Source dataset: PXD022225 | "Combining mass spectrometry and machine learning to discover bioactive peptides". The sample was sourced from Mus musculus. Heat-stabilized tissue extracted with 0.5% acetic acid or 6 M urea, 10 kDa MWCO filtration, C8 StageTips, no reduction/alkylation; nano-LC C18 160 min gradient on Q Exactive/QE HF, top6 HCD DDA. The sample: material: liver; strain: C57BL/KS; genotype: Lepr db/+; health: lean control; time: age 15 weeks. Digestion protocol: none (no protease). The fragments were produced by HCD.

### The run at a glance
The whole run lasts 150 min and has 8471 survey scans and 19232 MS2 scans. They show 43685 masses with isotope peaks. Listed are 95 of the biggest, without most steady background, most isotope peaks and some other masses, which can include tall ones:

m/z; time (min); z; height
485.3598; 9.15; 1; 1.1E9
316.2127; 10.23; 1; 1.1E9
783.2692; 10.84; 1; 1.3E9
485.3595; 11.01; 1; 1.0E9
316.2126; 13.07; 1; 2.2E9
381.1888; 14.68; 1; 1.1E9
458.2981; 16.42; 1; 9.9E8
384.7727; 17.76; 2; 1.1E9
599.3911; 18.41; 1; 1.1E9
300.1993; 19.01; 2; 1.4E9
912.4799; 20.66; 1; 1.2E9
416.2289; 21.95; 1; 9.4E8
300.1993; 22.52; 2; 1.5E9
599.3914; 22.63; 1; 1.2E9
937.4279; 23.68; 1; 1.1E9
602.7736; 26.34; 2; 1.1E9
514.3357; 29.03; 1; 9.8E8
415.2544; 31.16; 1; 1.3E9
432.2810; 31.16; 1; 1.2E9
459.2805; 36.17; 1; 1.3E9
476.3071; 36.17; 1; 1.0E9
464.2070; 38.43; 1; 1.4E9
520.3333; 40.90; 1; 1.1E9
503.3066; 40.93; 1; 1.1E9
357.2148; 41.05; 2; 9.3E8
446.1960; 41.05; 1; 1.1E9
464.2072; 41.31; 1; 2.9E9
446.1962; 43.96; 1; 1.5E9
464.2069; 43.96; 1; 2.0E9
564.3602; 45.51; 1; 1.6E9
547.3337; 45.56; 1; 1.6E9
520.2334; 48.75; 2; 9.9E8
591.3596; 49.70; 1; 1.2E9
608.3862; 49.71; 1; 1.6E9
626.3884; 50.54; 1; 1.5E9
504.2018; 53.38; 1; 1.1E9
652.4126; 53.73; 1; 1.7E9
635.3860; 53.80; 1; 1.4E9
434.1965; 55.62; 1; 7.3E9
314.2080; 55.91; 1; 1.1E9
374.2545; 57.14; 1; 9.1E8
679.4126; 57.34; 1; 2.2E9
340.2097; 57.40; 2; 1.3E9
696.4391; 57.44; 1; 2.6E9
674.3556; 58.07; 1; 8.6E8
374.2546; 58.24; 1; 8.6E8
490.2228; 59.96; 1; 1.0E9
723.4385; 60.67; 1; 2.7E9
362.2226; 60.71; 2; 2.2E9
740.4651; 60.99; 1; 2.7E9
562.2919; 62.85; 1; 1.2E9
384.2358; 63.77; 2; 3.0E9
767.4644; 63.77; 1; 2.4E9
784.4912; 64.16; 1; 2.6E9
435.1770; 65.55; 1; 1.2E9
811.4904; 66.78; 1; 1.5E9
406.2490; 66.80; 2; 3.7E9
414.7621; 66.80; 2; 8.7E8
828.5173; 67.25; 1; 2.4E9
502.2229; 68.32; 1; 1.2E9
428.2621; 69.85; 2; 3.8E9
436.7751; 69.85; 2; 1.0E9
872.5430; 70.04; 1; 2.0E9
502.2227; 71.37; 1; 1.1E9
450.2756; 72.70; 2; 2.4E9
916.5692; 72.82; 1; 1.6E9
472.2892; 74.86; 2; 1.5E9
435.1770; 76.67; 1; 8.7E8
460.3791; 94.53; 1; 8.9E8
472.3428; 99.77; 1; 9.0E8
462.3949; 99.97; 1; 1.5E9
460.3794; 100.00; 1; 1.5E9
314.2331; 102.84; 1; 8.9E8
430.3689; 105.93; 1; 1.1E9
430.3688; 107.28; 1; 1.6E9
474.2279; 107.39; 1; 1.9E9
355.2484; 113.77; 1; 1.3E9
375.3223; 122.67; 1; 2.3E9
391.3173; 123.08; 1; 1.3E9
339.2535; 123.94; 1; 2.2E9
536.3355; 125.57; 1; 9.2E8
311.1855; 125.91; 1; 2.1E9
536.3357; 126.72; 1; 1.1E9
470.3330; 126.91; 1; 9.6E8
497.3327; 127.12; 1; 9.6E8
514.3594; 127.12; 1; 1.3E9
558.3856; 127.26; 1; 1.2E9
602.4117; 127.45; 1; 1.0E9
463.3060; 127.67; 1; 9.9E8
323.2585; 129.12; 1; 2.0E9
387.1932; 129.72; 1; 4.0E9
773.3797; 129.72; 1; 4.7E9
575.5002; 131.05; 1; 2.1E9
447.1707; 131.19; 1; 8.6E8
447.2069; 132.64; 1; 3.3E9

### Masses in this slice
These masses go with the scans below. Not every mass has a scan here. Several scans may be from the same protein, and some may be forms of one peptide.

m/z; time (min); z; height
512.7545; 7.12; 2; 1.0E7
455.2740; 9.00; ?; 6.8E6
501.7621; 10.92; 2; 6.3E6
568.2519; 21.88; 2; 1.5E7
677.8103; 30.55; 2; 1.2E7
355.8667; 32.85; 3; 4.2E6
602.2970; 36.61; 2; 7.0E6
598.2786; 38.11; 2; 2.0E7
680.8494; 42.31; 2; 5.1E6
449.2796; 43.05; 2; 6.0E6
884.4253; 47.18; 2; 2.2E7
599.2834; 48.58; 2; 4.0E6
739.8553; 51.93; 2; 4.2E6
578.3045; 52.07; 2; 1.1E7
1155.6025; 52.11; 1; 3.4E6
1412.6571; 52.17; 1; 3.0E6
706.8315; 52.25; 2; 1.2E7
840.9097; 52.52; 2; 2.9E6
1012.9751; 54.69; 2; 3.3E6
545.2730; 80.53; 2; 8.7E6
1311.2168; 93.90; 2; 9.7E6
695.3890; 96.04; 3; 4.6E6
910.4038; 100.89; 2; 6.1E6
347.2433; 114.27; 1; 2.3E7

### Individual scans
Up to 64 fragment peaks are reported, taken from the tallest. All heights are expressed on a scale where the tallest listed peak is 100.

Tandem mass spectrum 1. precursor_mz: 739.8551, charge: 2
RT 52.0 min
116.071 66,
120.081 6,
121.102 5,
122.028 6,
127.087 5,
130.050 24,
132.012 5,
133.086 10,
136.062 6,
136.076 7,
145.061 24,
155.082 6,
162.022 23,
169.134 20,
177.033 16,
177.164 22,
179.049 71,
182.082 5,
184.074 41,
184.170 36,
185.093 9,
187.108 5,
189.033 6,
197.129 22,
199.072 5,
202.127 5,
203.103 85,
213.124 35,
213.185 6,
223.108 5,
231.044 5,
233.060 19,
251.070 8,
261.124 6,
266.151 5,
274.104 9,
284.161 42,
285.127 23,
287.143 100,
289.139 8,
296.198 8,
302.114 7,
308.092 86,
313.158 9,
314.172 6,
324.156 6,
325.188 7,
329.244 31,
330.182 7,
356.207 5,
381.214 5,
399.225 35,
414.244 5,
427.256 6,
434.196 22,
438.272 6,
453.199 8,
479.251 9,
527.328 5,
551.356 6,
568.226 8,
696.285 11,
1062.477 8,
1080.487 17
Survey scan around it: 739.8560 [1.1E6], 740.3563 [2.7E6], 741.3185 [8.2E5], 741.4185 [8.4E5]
Best hit: GPPEEDAPSSLPVSP - highly likely, 90%
From: Small ribosomal subunit protein mS40 (Mrps18b, Q99N84)
Assigned peaks: 116.07 y1 +P, 203.10 y2 +S, 399.23 y4 +PV, 155.08 b2 +GP, 696.29 b7, 1080.49 b11, 185.09 y2-H2O, 284.16 y3-H2O, 381.21 y4-H2O, 1062.48 b11-H2O, 127.09 a2, 324.16 int PPE, 453.20 int PPEE, 568.23 int PPEED

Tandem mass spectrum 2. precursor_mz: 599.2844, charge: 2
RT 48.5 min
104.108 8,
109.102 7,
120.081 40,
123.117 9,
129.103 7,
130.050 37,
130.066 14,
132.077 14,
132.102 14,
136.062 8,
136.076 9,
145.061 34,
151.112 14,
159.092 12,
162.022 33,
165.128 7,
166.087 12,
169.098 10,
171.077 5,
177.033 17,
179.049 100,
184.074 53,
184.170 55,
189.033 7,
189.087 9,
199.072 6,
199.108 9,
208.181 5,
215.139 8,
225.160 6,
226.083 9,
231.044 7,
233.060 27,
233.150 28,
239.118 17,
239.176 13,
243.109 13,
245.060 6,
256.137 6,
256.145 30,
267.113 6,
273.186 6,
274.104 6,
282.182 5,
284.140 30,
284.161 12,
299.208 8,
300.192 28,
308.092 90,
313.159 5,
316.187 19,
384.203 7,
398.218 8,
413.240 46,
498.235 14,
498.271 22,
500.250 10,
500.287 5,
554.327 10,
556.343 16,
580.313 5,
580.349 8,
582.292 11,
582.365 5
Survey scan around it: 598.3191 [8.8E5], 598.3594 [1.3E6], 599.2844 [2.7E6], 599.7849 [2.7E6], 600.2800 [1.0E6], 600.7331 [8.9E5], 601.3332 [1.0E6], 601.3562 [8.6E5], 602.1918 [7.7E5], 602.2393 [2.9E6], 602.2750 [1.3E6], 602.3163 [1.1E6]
Best hit: no confident match

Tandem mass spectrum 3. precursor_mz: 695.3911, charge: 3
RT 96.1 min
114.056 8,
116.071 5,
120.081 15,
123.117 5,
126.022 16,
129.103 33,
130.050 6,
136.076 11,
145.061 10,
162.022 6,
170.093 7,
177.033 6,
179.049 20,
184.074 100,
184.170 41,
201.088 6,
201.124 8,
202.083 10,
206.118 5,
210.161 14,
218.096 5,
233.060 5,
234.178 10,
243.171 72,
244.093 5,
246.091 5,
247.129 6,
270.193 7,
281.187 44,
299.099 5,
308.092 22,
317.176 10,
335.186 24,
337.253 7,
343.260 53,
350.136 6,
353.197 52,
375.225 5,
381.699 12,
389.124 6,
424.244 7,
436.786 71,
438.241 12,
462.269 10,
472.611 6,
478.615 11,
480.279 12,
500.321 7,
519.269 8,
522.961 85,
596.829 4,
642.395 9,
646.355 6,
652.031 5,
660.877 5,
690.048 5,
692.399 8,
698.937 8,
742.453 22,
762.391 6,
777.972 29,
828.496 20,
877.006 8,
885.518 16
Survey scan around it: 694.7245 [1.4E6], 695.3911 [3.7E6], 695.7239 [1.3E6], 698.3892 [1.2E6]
Best hit: [Acetyl]-ASNNTASIAQARKLVEQLK - highly likely, 90%
From: Guanine nucleotide-binding protein G(I)/G(S)/G(O) subunit gamma-2 (Gng2, P63213)
Assigned peaks: 642.40 y11^2, 698.94 y12^2 +I, 742.45 y13^2 +S, 777.97 y14^2 +A, 828.50 y15^2 +T, 885.52 y16^2 +N, 114.06 b1 +[Acetyl]-A, 201.09 b2 +S, 129.10 y1-H2O, 243.17 y2-NH3, 877.01 y16-NH3^2

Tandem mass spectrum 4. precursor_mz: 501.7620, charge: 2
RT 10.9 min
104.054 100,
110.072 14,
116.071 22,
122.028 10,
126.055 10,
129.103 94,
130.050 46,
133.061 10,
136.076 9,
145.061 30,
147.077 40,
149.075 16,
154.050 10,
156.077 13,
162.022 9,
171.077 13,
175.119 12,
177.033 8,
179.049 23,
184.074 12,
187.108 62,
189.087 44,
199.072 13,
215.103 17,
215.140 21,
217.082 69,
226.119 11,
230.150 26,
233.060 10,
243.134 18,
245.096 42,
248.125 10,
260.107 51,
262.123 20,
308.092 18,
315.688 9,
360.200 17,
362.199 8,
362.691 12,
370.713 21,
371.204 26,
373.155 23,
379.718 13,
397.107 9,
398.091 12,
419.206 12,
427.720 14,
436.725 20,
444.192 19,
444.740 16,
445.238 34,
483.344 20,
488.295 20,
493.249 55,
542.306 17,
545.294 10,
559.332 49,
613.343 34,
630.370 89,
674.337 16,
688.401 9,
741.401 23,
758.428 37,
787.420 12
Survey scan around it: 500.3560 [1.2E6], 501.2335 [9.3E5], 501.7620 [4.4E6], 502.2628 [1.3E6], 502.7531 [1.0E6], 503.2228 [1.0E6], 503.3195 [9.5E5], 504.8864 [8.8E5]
Best hit: [Acetyl]-AMQAAKRAN - almost certain, 99%
From: Splicing factor 3B subunit 6 (Sf3b6, P59708)
Assigned peaks: 133.06 y1 +N, 360.20 y3 +RA, 488.30 y4 +K, 559.33 y5 +A, 630.37 y6 +A, 315.69 y6^2, 758.43 y7 +Q, 379.72 y7^2, 445.24 y8^2 +M, 245.10 b2 +[Acetyl]-AM, 373.16 b3 +Q, 444.19 b4 +A, 542.31 y5-NH3, 613.34 y6-NH3, 741.40 y7-NH3, 371.20 y7-NH3^2, 436.73 y8-NH3^2, 493.25 parent-NH3^2, 260.11 int MQ, 104.05 Imm-M

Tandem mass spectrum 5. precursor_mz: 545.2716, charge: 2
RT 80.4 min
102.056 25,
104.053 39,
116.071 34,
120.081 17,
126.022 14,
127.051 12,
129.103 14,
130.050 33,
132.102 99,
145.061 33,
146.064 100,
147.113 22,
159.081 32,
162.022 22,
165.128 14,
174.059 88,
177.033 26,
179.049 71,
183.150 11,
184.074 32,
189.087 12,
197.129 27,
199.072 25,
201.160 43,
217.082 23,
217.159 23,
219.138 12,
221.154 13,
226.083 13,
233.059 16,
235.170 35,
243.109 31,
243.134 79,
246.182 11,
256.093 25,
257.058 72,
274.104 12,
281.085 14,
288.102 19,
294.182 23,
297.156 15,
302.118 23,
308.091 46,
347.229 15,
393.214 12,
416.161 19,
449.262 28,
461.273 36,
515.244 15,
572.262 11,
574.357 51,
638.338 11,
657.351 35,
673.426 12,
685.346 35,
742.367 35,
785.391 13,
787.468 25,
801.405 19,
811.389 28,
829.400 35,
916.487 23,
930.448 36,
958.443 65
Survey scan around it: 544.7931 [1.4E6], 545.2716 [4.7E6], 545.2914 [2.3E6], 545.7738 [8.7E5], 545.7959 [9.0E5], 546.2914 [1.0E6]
Best hit: [Acetyl]-MNARGLGSEL - almost certain, 99%
From: Proteasome maturation protein (Pomp, Q9CQT5)
Assigned peaks: 132.10 y1 +L, 916.49 y9, 174.06 b1 +[Acetyl]-M, 288.10 b2 +N, 515.24 b4 +AR, 572.26 b5 +G, 685.35 b6 +L, 742.37 b7 +G, 829.40 b8 +S, 958.44 b9 +E, 243.13 y2-H2O, 393.21 y8-NH3^2, 811.39 b8-H2O, 146.06 a1, 657.35 a6, 801.41 a8, 930.45 a9, 256.09 int GSE-H2O, 274.10 int GSE, 102.06 Imm-E, 104.05 Imm-M

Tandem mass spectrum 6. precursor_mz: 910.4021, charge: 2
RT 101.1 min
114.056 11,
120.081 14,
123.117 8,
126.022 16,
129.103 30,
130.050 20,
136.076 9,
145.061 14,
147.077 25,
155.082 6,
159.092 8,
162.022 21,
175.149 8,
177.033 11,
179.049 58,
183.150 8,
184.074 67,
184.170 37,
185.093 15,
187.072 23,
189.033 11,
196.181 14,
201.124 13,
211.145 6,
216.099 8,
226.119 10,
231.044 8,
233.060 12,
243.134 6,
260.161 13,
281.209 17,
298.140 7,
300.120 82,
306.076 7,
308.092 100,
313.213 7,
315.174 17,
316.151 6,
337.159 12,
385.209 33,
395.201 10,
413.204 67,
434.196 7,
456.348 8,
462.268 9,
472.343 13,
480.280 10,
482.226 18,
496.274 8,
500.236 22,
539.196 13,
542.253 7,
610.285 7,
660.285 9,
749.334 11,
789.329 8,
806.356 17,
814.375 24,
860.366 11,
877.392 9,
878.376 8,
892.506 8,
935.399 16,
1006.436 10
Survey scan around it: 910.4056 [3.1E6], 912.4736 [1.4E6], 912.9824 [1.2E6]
Best hit: unidentified

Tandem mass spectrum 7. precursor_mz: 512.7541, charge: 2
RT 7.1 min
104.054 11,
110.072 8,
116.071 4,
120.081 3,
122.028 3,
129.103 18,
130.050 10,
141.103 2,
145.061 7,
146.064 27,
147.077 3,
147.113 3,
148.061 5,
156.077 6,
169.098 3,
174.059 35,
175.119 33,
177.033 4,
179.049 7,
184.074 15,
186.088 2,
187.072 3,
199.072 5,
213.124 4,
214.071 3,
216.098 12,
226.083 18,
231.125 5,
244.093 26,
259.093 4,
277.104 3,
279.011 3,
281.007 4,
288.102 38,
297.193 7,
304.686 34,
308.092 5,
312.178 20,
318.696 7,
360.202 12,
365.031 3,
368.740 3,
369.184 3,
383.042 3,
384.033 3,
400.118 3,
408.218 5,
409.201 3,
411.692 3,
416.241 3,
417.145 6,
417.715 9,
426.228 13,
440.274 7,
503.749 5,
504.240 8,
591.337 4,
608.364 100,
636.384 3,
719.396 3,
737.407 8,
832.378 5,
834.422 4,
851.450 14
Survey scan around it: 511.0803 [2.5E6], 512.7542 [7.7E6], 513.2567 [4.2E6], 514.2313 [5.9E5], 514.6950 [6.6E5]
Best hit: [Acetyl]-MNEPAKHR - almost certain, 99%
From: Adiponectin receptor protein 2 (Adipor2, Q8BQS5)
Assigned peaks: 175.12 y1 +R, 312.18 y2 +H, 440.27 y3 +K, 608.36 y5 +PA, 304.69 y5^2, 737.41 y6 +E, 851.45 y7 +N, 426.23 y7^2, 174.06 b1 +[Acetyl]-M, 288.10 b2 +N, 417.15 b3 +E, 591.34 y5-NH3, 719.40 y6-H2O, 360.20 y6-H2O^2, 834.42 y7-NH3, 417.72 y7-NH3^2, 400.12 b3-NH3, 832.38 b7-H2O, 146.06 a1, 503.75 parent-H2O^2, 504.24 parent-NH3^2, 141.10 int PA-CO, 169.10 int PA, 216.10 int NE-CO, 226.08 int NE-H2O, 244.09 int NE, 297.19 int PAK, 104.05 Imm-M, 110.07 Imm-H

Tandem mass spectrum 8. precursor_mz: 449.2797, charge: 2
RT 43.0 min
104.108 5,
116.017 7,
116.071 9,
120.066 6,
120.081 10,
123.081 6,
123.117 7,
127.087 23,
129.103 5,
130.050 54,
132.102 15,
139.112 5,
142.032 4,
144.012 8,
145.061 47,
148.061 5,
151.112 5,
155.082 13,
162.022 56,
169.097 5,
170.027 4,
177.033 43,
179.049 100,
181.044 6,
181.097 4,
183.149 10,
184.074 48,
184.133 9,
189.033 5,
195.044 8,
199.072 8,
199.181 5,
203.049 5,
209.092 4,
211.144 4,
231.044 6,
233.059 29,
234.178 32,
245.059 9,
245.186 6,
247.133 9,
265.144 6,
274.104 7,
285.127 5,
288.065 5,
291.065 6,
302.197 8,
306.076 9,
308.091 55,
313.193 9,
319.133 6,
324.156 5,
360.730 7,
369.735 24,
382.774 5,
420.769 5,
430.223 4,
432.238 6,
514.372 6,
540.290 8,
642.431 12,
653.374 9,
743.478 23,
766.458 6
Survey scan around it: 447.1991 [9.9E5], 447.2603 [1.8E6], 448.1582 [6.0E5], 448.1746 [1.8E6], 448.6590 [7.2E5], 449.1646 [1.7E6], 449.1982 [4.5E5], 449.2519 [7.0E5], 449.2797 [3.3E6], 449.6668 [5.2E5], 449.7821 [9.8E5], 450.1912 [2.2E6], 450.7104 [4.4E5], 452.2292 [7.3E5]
Best hit: GPTQRLLL - highly likely, 90%
From: Protein YIPF3 (Yipf3, Q3UDR8)
Assigned peaks: 132.10 y1 +L, 245.19 y2 +L, 514.37 y4 +RL, 642.43 y5 +Q, 743.48 y6 +T, 420.77 y7^2 +P, 155.08 b2 +GP, 540.29 b5 +TQR, 653.37 b6 +L, 766.46 b7 +L, 127.09 a2

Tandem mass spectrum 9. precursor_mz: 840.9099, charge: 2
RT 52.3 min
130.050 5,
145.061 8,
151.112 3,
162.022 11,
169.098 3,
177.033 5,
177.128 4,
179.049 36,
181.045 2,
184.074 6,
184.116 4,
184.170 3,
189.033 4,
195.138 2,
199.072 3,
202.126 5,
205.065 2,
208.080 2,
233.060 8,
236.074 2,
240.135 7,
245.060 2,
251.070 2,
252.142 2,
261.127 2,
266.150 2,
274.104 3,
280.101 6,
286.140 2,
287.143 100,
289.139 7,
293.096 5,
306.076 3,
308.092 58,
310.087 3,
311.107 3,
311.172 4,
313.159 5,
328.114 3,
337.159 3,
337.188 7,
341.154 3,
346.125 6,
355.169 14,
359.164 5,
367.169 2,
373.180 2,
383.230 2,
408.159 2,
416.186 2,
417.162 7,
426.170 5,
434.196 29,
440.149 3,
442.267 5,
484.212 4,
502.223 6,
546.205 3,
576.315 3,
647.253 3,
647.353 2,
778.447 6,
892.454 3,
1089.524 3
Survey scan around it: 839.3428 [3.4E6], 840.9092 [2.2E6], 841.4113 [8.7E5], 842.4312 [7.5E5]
Best hit: [Acetyl]-SSEAETQQPPAAPAAAL - highly likely, 90%
From: Y-box-binding protein 1 (Ybx1, P62960)
Assigned peaks: 442.27 y5, 778.45 y9, 130.05 b1 +[Acetyl]-S, 346.13 b3 +SE, 417.16 b4 +A, 546.21 b5 +E, 647.25 b6 +T, 199.07 b2-H2O, 328.11 b3-H2O

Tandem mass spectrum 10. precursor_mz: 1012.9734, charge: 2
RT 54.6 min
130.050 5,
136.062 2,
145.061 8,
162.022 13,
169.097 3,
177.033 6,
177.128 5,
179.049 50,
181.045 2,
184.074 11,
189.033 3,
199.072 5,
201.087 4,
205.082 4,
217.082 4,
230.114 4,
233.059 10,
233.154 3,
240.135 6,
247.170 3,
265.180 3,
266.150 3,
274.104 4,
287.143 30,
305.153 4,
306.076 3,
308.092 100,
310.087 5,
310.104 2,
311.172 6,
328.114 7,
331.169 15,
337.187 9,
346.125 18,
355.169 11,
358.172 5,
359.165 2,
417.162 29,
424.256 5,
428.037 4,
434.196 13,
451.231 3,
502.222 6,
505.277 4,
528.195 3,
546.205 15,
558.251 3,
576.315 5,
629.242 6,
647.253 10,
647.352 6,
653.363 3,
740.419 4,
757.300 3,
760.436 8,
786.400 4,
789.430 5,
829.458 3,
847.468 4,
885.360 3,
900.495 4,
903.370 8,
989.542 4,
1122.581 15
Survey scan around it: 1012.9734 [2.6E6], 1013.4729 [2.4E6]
Relative to scan 9, this peptide measures about 344.13 Da heavier. Shared peaks include scan 9's b1, b3, b4, b5 and b6. Shifted by that mass: scan 9's y5 to 786.40 (y9 here), y9 to 1122.58 (y13 here).
Best hit: [Acetyl]-SSEAETQQPPAAPAAALSAAD - highly likely, 90%
From: Y-box-binding protein 1 (Ybx1, P62960)
Assigned peaks: 205.08 y2 +AD, 786.40 y9, 1122.58 y13, 130.05 b1 +[Acetyl]-S, 217.08 b2 +S, 346.13 b3 +E, 417.16 b4 +A, 546.21 b5 +E, 647.25 b6 +T, 903.37 b8 +QQ, 199.07 b2-H2O, 328.11 b3-H2O, 528.20 b5-H2O, 629.24 b6-H2O, 757.30 b7-H2O, 885.36 b8-H2O, 230.11 int SAA, 240.14 int PAA, 266.15 int PPA, 311.17 int AAPA, 337.19 int PPAA, 358.17 int TQQ, 424.26 int PAAAL, 451.23 int QQPP, 505.28 int PPAAPA

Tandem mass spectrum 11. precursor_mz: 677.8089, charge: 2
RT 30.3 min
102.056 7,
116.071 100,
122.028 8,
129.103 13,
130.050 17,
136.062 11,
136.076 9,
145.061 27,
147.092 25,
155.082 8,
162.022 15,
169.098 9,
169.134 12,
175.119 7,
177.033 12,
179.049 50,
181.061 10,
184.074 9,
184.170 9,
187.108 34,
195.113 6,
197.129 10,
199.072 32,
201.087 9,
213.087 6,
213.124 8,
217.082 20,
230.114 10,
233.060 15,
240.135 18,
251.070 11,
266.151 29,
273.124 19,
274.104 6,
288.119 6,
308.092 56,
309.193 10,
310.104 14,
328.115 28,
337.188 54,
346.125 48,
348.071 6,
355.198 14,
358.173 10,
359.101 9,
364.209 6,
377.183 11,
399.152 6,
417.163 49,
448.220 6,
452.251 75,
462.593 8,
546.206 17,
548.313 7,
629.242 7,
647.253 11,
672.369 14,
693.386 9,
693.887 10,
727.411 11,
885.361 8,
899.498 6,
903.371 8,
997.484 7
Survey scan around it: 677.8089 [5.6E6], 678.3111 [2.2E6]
Against scan 9, the neutral mass is about 326.20 Da lighter. The peaks in common include that scan's b1, b3, b4, b5 and b6. Moved by the same mass: scan 9's y9 to 452.25 (y5 here).
Best hit: [Acetyl]-SSEAETQQPPAAP - almost certain, 99%
From: Y-box-binding protein 1 (Ybx1, P62960)
Assigned peaks: 116.07 y1 +P, 187.11 y2 +A, 355.20 y4 +PA, 452.25 y5 +P, 130.05 b1 +[Acetyl]-S, 217.08 b2 +S, 346.13 b3 +E, 417.16 b4 +A, 546.21 b5 +E, 647.25 b6 +T, 903.37 b8 +QQ, 169.10 y2-H2O, 240.14 y3-H2O, 337.19 y4-H2O, 199.07 b2-H2O, 328.12 b3-H2O, 399.15 b4-H2O, 629.24 b6-H2O, 885.36 b8-H2O, 102.06 a1, 195.11 int PP, 201.09 int EA, 230.11 int TQ, 266.15 int PPA, 288.12 int SEA, 358.17 int TQQ

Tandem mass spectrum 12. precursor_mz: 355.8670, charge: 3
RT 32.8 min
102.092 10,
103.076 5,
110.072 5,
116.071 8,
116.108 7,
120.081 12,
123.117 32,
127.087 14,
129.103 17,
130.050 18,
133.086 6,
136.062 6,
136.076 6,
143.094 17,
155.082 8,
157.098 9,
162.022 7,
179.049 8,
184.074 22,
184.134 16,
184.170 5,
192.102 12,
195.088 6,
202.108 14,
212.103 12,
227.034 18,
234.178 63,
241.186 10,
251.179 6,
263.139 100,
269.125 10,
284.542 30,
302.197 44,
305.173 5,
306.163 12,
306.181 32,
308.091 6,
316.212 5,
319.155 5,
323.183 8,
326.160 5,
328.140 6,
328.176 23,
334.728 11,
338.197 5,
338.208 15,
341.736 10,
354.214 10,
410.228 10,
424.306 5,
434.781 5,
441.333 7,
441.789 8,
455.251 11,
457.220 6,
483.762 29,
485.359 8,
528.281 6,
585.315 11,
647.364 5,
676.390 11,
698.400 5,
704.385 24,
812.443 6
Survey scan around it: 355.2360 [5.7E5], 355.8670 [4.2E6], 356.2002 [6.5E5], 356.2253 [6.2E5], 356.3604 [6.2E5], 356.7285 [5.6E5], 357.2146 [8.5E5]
Best hit: no reliable match

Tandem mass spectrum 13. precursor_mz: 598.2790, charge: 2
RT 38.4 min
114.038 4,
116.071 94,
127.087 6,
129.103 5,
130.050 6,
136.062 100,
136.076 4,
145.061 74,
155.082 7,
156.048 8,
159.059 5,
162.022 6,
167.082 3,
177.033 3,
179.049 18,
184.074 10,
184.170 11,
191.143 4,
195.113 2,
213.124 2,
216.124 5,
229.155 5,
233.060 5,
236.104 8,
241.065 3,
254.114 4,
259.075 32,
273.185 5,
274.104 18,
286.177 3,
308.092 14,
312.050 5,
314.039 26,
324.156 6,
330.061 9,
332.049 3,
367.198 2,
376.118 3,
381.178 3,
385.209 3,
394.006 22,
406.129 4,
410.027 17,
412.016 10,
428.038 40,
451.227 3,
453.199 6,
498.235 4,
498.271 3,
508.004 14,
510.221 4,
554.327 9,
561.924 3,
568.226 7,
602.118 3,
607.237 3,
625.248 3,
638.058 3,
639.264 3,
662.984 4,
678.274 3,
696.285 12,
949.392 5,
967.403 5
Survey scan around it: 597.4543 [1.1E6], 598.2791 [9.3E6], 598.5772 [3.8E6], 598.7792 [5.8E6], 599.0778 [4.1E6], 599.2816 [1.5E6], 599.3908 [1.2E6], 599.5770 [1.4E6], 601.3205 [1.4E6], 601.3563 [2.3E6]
Compared with scan 1, the neutral mass is about 283.15 Da lighter. Recurring here: scan 1's b2, b7 and y1.
Best hit: GPPEEDAPSSLP - almost certain, 99%
From: Small ribosomal subunit protein mS40 (Mrps18b, Q99N84)
Assigned peaks: 116.07 y1 +P, 229.16 y2 +L, 155.08 b2 +GP, 381.18 b4 +PE, 510.22 b5 +E, 625.25 b6 +D, 696.29 b7 +A, 967.40 b10 +PSS, 385.21 y4-H2O, 607.24 b6-H2O, 678.27 b7-H2O, 949.39 b10-H2O, 127.09 a2, 324.16 int PPE, 453.20 int PPEE, 568.23 int PPEED, 639.26 int PPEEDA

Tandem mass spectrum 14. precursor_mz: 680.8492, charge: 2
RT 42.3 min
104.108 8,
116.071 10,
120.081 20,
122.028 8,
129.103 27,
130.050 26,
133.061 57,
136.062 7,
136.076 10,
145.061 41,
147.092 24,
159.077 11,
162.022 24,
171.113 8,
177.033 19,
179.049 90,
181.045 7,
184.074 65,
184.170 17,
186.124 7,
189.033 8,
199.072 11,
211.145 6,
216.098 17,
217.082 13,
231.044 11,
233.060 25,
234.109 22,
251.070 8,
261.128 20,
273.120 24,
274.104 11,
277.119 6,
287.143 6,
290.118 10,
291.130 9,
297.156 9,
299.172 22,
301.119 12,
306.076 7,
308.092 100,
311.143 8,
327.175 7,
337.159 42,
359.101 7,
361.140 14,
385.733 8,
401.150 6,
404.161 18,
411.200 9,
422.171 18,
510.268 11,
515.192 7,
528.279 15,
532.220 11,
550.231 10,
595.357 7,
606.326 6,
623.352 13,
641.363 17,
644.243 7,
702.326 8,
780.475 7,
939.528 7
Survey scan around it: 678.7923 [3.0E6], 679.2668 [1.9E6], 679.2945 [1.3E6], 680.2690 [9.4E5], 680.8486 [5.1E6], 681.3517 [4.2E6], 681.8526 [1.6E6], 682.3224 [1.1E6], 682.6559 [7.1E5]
Best hit: EGKNVIGLQMGTN - almost certain, 99%
From: Transgelin-2 (Tagln2, Q9WVA4)
Assigned peaks: 133.06 y1 +N, 234.11 y2 +T, 291.13 y3 +G, 422.17 y4 +M, 550.23 y5 +Q, 528.28 b5, 641.36 b6 +I, 939.53 b9 +GLQ, 216.10 y2-H2O, 217.08 y2-NH3, 273.12 y3-H2O, 274.10 y3-NH3, 404.16 y4-H2O, 532.22 y5-H2O, 702.33 y7-H2O, 297.16 b3-H2O, 411.20 b4-H2O, 510.27 b5-H2O, 623.35 b6-H2O, 159.08 a2, 290.12 int MGT, 299.17 int GLQ

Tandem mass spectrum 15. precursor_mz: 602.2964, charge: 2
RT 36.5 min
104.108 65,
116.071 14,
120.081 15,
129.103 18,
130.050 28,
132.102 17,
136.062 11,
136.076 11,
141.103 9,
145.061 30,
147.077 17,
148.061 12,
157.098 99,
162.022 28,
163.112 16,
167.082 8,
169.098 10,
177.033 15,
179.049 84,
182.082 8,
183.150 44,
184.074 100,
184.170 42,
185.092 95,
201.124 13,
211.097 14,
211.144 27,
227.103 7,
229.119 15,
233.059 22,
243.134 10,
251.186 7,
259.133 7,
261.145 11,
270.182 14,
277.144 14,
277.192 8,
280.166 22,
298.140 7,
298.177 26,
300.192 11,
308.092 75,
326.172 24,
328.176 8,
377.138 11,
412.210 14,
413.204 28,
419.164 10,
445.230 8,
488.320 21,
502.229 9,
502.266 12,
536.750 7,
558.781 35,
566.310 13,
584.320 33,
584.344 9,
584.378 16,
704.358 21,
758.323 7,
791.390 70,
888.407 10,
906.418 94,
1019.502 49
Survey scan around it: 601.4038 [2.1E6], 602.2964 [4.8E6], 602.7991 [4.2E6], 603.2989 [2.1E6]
Best hit: SPLDSTARDEL - almost certain, 99%
From: Procollagen galactosyltransferase 1 (Colgalt1, Q8K297)
Assigned peaks: 132.10 y1 +L, 261.15 y2 +E, 704.36 y6, 791.39 y7 +S, 906.42 y8 +D, 1019.50 y9 +L, 558.78 y10^2 +P, 185.09 b2 +SP, 298.18 b3 +L, 413.20 b4 +D, 536.75 b10^2, 243.13 y2-H2O, 888.41 y8-H2O, 167.08 b2-H2O, 280.17 b3-H2O, 157.10 a2, 270.18 a3, 326.17 int PLD

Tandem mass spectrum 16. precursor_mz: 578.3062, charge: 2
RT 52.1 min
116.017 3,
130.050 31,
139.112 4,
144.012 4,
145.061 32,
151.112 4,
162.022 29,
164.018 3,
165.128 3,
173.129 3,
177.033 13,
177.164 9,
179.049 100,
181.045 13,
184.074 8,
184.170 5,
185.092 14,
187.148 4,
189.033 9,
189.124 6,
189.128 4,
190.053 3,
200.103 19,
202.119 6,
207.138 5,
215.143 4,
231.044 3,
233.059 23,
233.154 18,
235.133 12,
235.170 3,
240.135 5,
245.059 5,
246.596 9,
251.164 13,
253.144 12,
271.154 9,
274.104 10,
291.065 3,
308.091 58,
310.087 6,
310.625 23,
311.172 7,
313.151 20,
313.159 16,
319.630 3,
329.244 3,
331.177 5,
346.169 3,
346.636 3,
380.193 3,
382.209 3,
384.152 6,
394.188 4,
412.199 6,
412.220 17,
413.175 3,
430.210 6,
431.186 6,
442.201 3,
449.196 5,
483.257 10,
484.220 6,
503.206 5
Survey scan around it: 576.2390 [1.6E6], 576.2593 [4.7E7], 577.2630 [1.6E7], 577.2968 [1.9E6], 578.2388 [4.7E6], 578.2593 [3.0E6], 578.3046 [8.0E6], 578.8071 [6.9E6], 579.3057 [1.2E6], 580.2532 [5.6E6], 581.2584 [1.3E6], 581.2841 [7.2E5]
Best hit: [Acetyl]-AAQVAPAAASSLG - highly likely, 90%
From: AT-rich interactive domain-containing protein 1A (Arid1a, A2BH40)
Assigned peaks: 189.12 y2 +LG, 185.09 b2 +[Acetyl]-AA, 313.15 b3 +Q, 412.22 b4 +V, 483.26 b5 +A

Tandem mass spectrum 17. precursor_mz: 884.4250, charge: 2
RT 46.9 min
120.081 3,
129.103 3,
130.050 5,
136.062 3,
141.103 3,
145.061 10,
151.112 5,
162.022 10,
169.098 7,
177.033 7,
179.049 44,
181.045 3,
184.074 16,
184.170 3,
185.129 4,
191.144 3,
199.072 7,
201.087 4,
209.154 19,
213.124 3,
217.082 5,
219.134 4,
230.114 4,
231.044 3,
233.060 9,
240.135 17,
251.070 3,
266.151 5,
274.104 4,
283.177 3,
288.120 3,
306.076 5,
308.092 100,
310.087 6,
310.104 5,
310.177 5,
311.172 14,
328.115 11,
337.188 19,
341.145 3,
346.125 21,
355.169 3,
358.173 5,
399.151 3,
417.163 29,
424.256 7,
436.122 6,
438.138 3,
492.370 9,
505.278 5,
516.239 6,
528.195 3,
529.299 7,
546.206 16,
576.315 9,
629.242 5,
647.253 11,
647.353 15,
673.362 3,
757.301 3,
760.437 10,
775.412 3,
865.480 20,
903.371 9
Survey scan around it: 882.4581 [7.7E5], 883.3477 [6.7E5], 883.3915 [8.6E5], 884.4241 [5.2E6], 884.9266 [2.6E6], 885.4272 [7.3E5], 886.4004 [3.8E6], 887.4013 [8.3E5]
Against scan 9, the neutral mass is about 87.03 Da heavier. The peaks in common include scan 9's b1, b3, b4, b5 and b6. Shifted by that mass: that scan's y5 to 529.30 (y6 here), y9 to 865.48 (y10 here).
Best hit: [Acetyl]-SSEAETQQPPAAPAAALS - almost certain, 99%
From: Y-box-binding protein 1 (Ybx1, P62960)
Assigned peaks: 219.13 y2 +LS, 529.30 y6, 865.48 y10, 130.05 b1 +[Acetyl]-S, 217.08 b2 +S, 346.13 b3 +E, 417.16 b4 +A, 546.21 b5 +E, 647.25 b6 +T, 903.37 b8 +QQ, 199.07 b2-H2O, 328.12 b3-H2O, 399.15 b4-H2O, 528.20 b5-H2O, 629.24 b6-H2O, 757.30 b7-H2O, 240.14 int PAA, 266.15 int PPA, 288.12 int SEA, 311.17 int AAPA, 337.19 int PPAA, 358.17 int TQQ, 424.26 int PAAAL, 505.28 int PPAAPA

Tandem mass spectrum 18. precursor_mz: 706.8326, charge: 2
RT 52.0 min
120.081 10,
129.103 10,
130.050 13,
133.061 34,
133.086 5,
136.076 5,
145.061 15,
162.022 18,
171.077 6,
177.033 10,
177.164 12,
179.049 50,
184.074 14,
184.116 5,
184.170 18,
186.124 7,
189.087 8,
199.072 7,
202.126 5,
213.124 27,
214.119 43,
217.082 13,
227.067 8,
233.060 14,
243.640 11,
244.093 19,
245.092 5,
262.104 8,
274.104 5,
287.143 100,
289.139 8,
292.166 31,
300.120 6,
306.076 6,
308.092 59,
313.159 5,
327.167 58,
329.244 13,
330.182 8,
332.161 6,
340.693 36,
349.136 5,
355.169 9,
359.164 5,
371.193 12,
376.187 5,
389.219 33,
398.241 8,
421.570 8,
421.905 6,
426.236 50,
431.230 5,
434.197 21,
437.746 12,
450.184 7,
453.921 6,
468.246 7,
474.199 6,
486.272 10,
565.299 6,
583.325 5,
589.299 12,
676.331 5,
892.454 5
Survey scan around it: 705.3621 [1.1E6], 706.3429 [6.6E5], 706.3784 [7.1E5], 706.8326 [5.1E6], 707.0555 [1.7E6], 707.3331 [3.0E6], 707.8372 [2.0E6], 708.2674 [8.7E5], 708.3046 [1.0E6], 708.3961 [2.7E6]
Best hit: [Acetyl]-AVNVYSTSVTSEN - almost certain, 99%
From: Microtubule-associated protein RP/EB family member 3 (Mapre3, Q6PER3)
Assigned peaks: 133.06 y1 +N, 262.10 y2 +E, 349.14 y3 +S, 450.18 y4 +T, 213.12 b2 +[Acetyl]-AV, 327.17 b3 +N, 426.24 b4 +V, 589.30 b5 +Y, 676.33 b6 +S, 244.09 y2-H2O, 398.24 a4, 136.08 Imm-Y

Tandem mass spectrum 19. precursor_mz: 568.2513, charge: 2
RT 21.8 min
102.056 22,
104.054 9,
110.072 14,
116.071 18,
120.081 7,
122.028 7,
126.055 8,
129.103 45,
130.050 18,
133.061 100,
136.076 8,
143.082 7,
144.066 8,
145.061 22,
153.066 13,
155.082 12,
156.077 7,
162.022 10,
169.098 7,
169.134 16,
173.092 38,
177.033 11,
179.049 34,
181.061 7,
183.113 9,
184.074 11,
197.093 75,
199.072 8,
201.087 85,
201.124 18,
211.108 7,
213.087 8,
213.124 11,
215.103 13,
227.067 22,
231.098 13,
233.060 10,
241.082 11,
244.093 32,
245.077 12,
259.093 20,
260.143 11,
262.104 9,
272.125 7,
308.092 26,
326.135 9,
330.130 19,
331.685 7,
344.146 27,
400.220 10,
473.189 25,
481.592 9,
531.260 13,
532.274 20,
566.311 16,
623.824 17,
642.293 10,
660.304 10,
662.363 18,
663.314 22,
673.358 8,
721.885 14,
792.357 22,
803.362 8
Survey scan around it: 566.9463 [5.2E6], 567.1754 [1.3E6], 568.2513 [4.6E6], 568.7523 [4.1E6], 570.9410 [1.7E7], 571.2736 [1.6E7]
Best hit: [Acetyl]-TAEEMKAAEN - almost certain, 99%
From: Peptidyl-prolyl cis-trans isomerase FKBP4 (Fkbp4, P30416)
Assigned peaks: 133.06 y1 +N, 262.10 y2 +E, 532.27 y5 +KAA, 663.31 y6 +M, 792.36 y7 +E, 144.07 b1 +[Acetyl]-T, 215.10 b2 +A, 344.15 b3 +E, 473.19 b4 +E, 803.36 b7 +MKA, 244.09 y2-H2O, 245.08 y2-NH3, 197.09 b2-H2O, 326.14 b3-H2O, 116.07 a1, 272.13 int AAE, 330.13 int AEE, 400.22 int KAAE, 102.06 Imm-E, 104.05 Imm-M

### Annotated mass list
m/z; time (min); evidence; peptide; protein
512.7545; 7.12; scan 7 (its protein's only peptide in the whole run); [Acetyl]-MNEPAKHR; Adipor2 (rests on one peptide)
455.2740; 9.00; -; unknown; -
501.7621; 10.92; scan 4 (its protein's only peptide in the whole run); [Acetyl]-AMQAAKRAN; Sf3b6 (rests on one peptide)
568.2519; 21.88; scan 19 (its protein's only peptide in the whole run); [Acetyl]-TAEEMKAAEN; Fkbp4 (rests on one peptide)
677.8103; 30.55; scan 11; [Acetyl]-SSEAETQQPPAAP; Ybx1
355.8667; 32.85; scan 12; unknown; -
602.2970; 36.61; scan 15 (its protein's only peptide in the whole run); SPLDSTARDEL; Colgalt1 (rests on one peptide)
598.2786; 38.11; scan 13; GPPEEDAPSSLP; Mrps18b
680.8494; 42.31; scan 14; EGKNVIGLQMGTN; Tagln2
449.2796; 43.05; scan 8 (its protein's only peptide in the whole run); GPTQRLLL; Yipf3 (rests on one peptide)
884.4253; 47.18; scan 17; [Acetyl]-SSEAETQQPPAAPAAALS; Ybx1
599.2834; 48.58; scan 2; unknown; -
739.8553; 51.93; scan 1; GPPEEDAPSSLPVSP; Mrps18b
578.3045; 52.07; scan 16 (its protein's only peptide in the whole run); [Acetyl]-AAQVAPAAASSLG; Arid1a (rests on one peptide)
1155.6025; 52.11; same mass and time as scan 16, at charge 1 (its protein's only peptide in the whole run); [Acetyl]-AAQVAPAAASSLG; Arid1a (rests on one peptide)
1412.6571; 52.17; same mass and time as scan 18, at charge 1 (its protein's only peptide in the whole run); [Acetyl]-AVNVYSTSVTSEN; Mapre3 (rests on one peptide)
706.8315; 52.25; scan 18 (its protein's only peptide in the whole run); [Acetyl]-AVNVYSTSVTSEN; Mapre3 (rests on one peptide)
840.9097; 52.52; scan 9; [Acetyl]-SSEAETQQPPAAPAAAL; Ybx1
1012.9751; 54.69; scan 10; [Acetyl]-SSEAETQQPPAAPAAALSAAD; Ybx1
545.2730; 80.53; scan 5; [Acetyl]-MNARGLGSEL; Pomp
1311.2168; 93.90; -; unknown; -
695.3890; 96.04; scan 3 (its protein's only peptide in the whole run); [Acetyl]-ASNNTASIAQARKLVEQLK; Gng2 (rests on one peptide)
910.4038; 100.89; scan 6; unknown; -
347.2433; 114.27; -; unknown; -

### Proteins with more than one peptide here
- Scans 1 and 13: 2 peptides of Small ribosomal subunit protein mS40 (Mrps18b, Q99N84). These scans cover residues 34-48 of its 254 residues.
- Scans 9, 10, 11 and 17: 4 peptides of Y-box-binding protein 1 (Ybx1, P62960). These scans cover residues 2-22 of its 322 residues.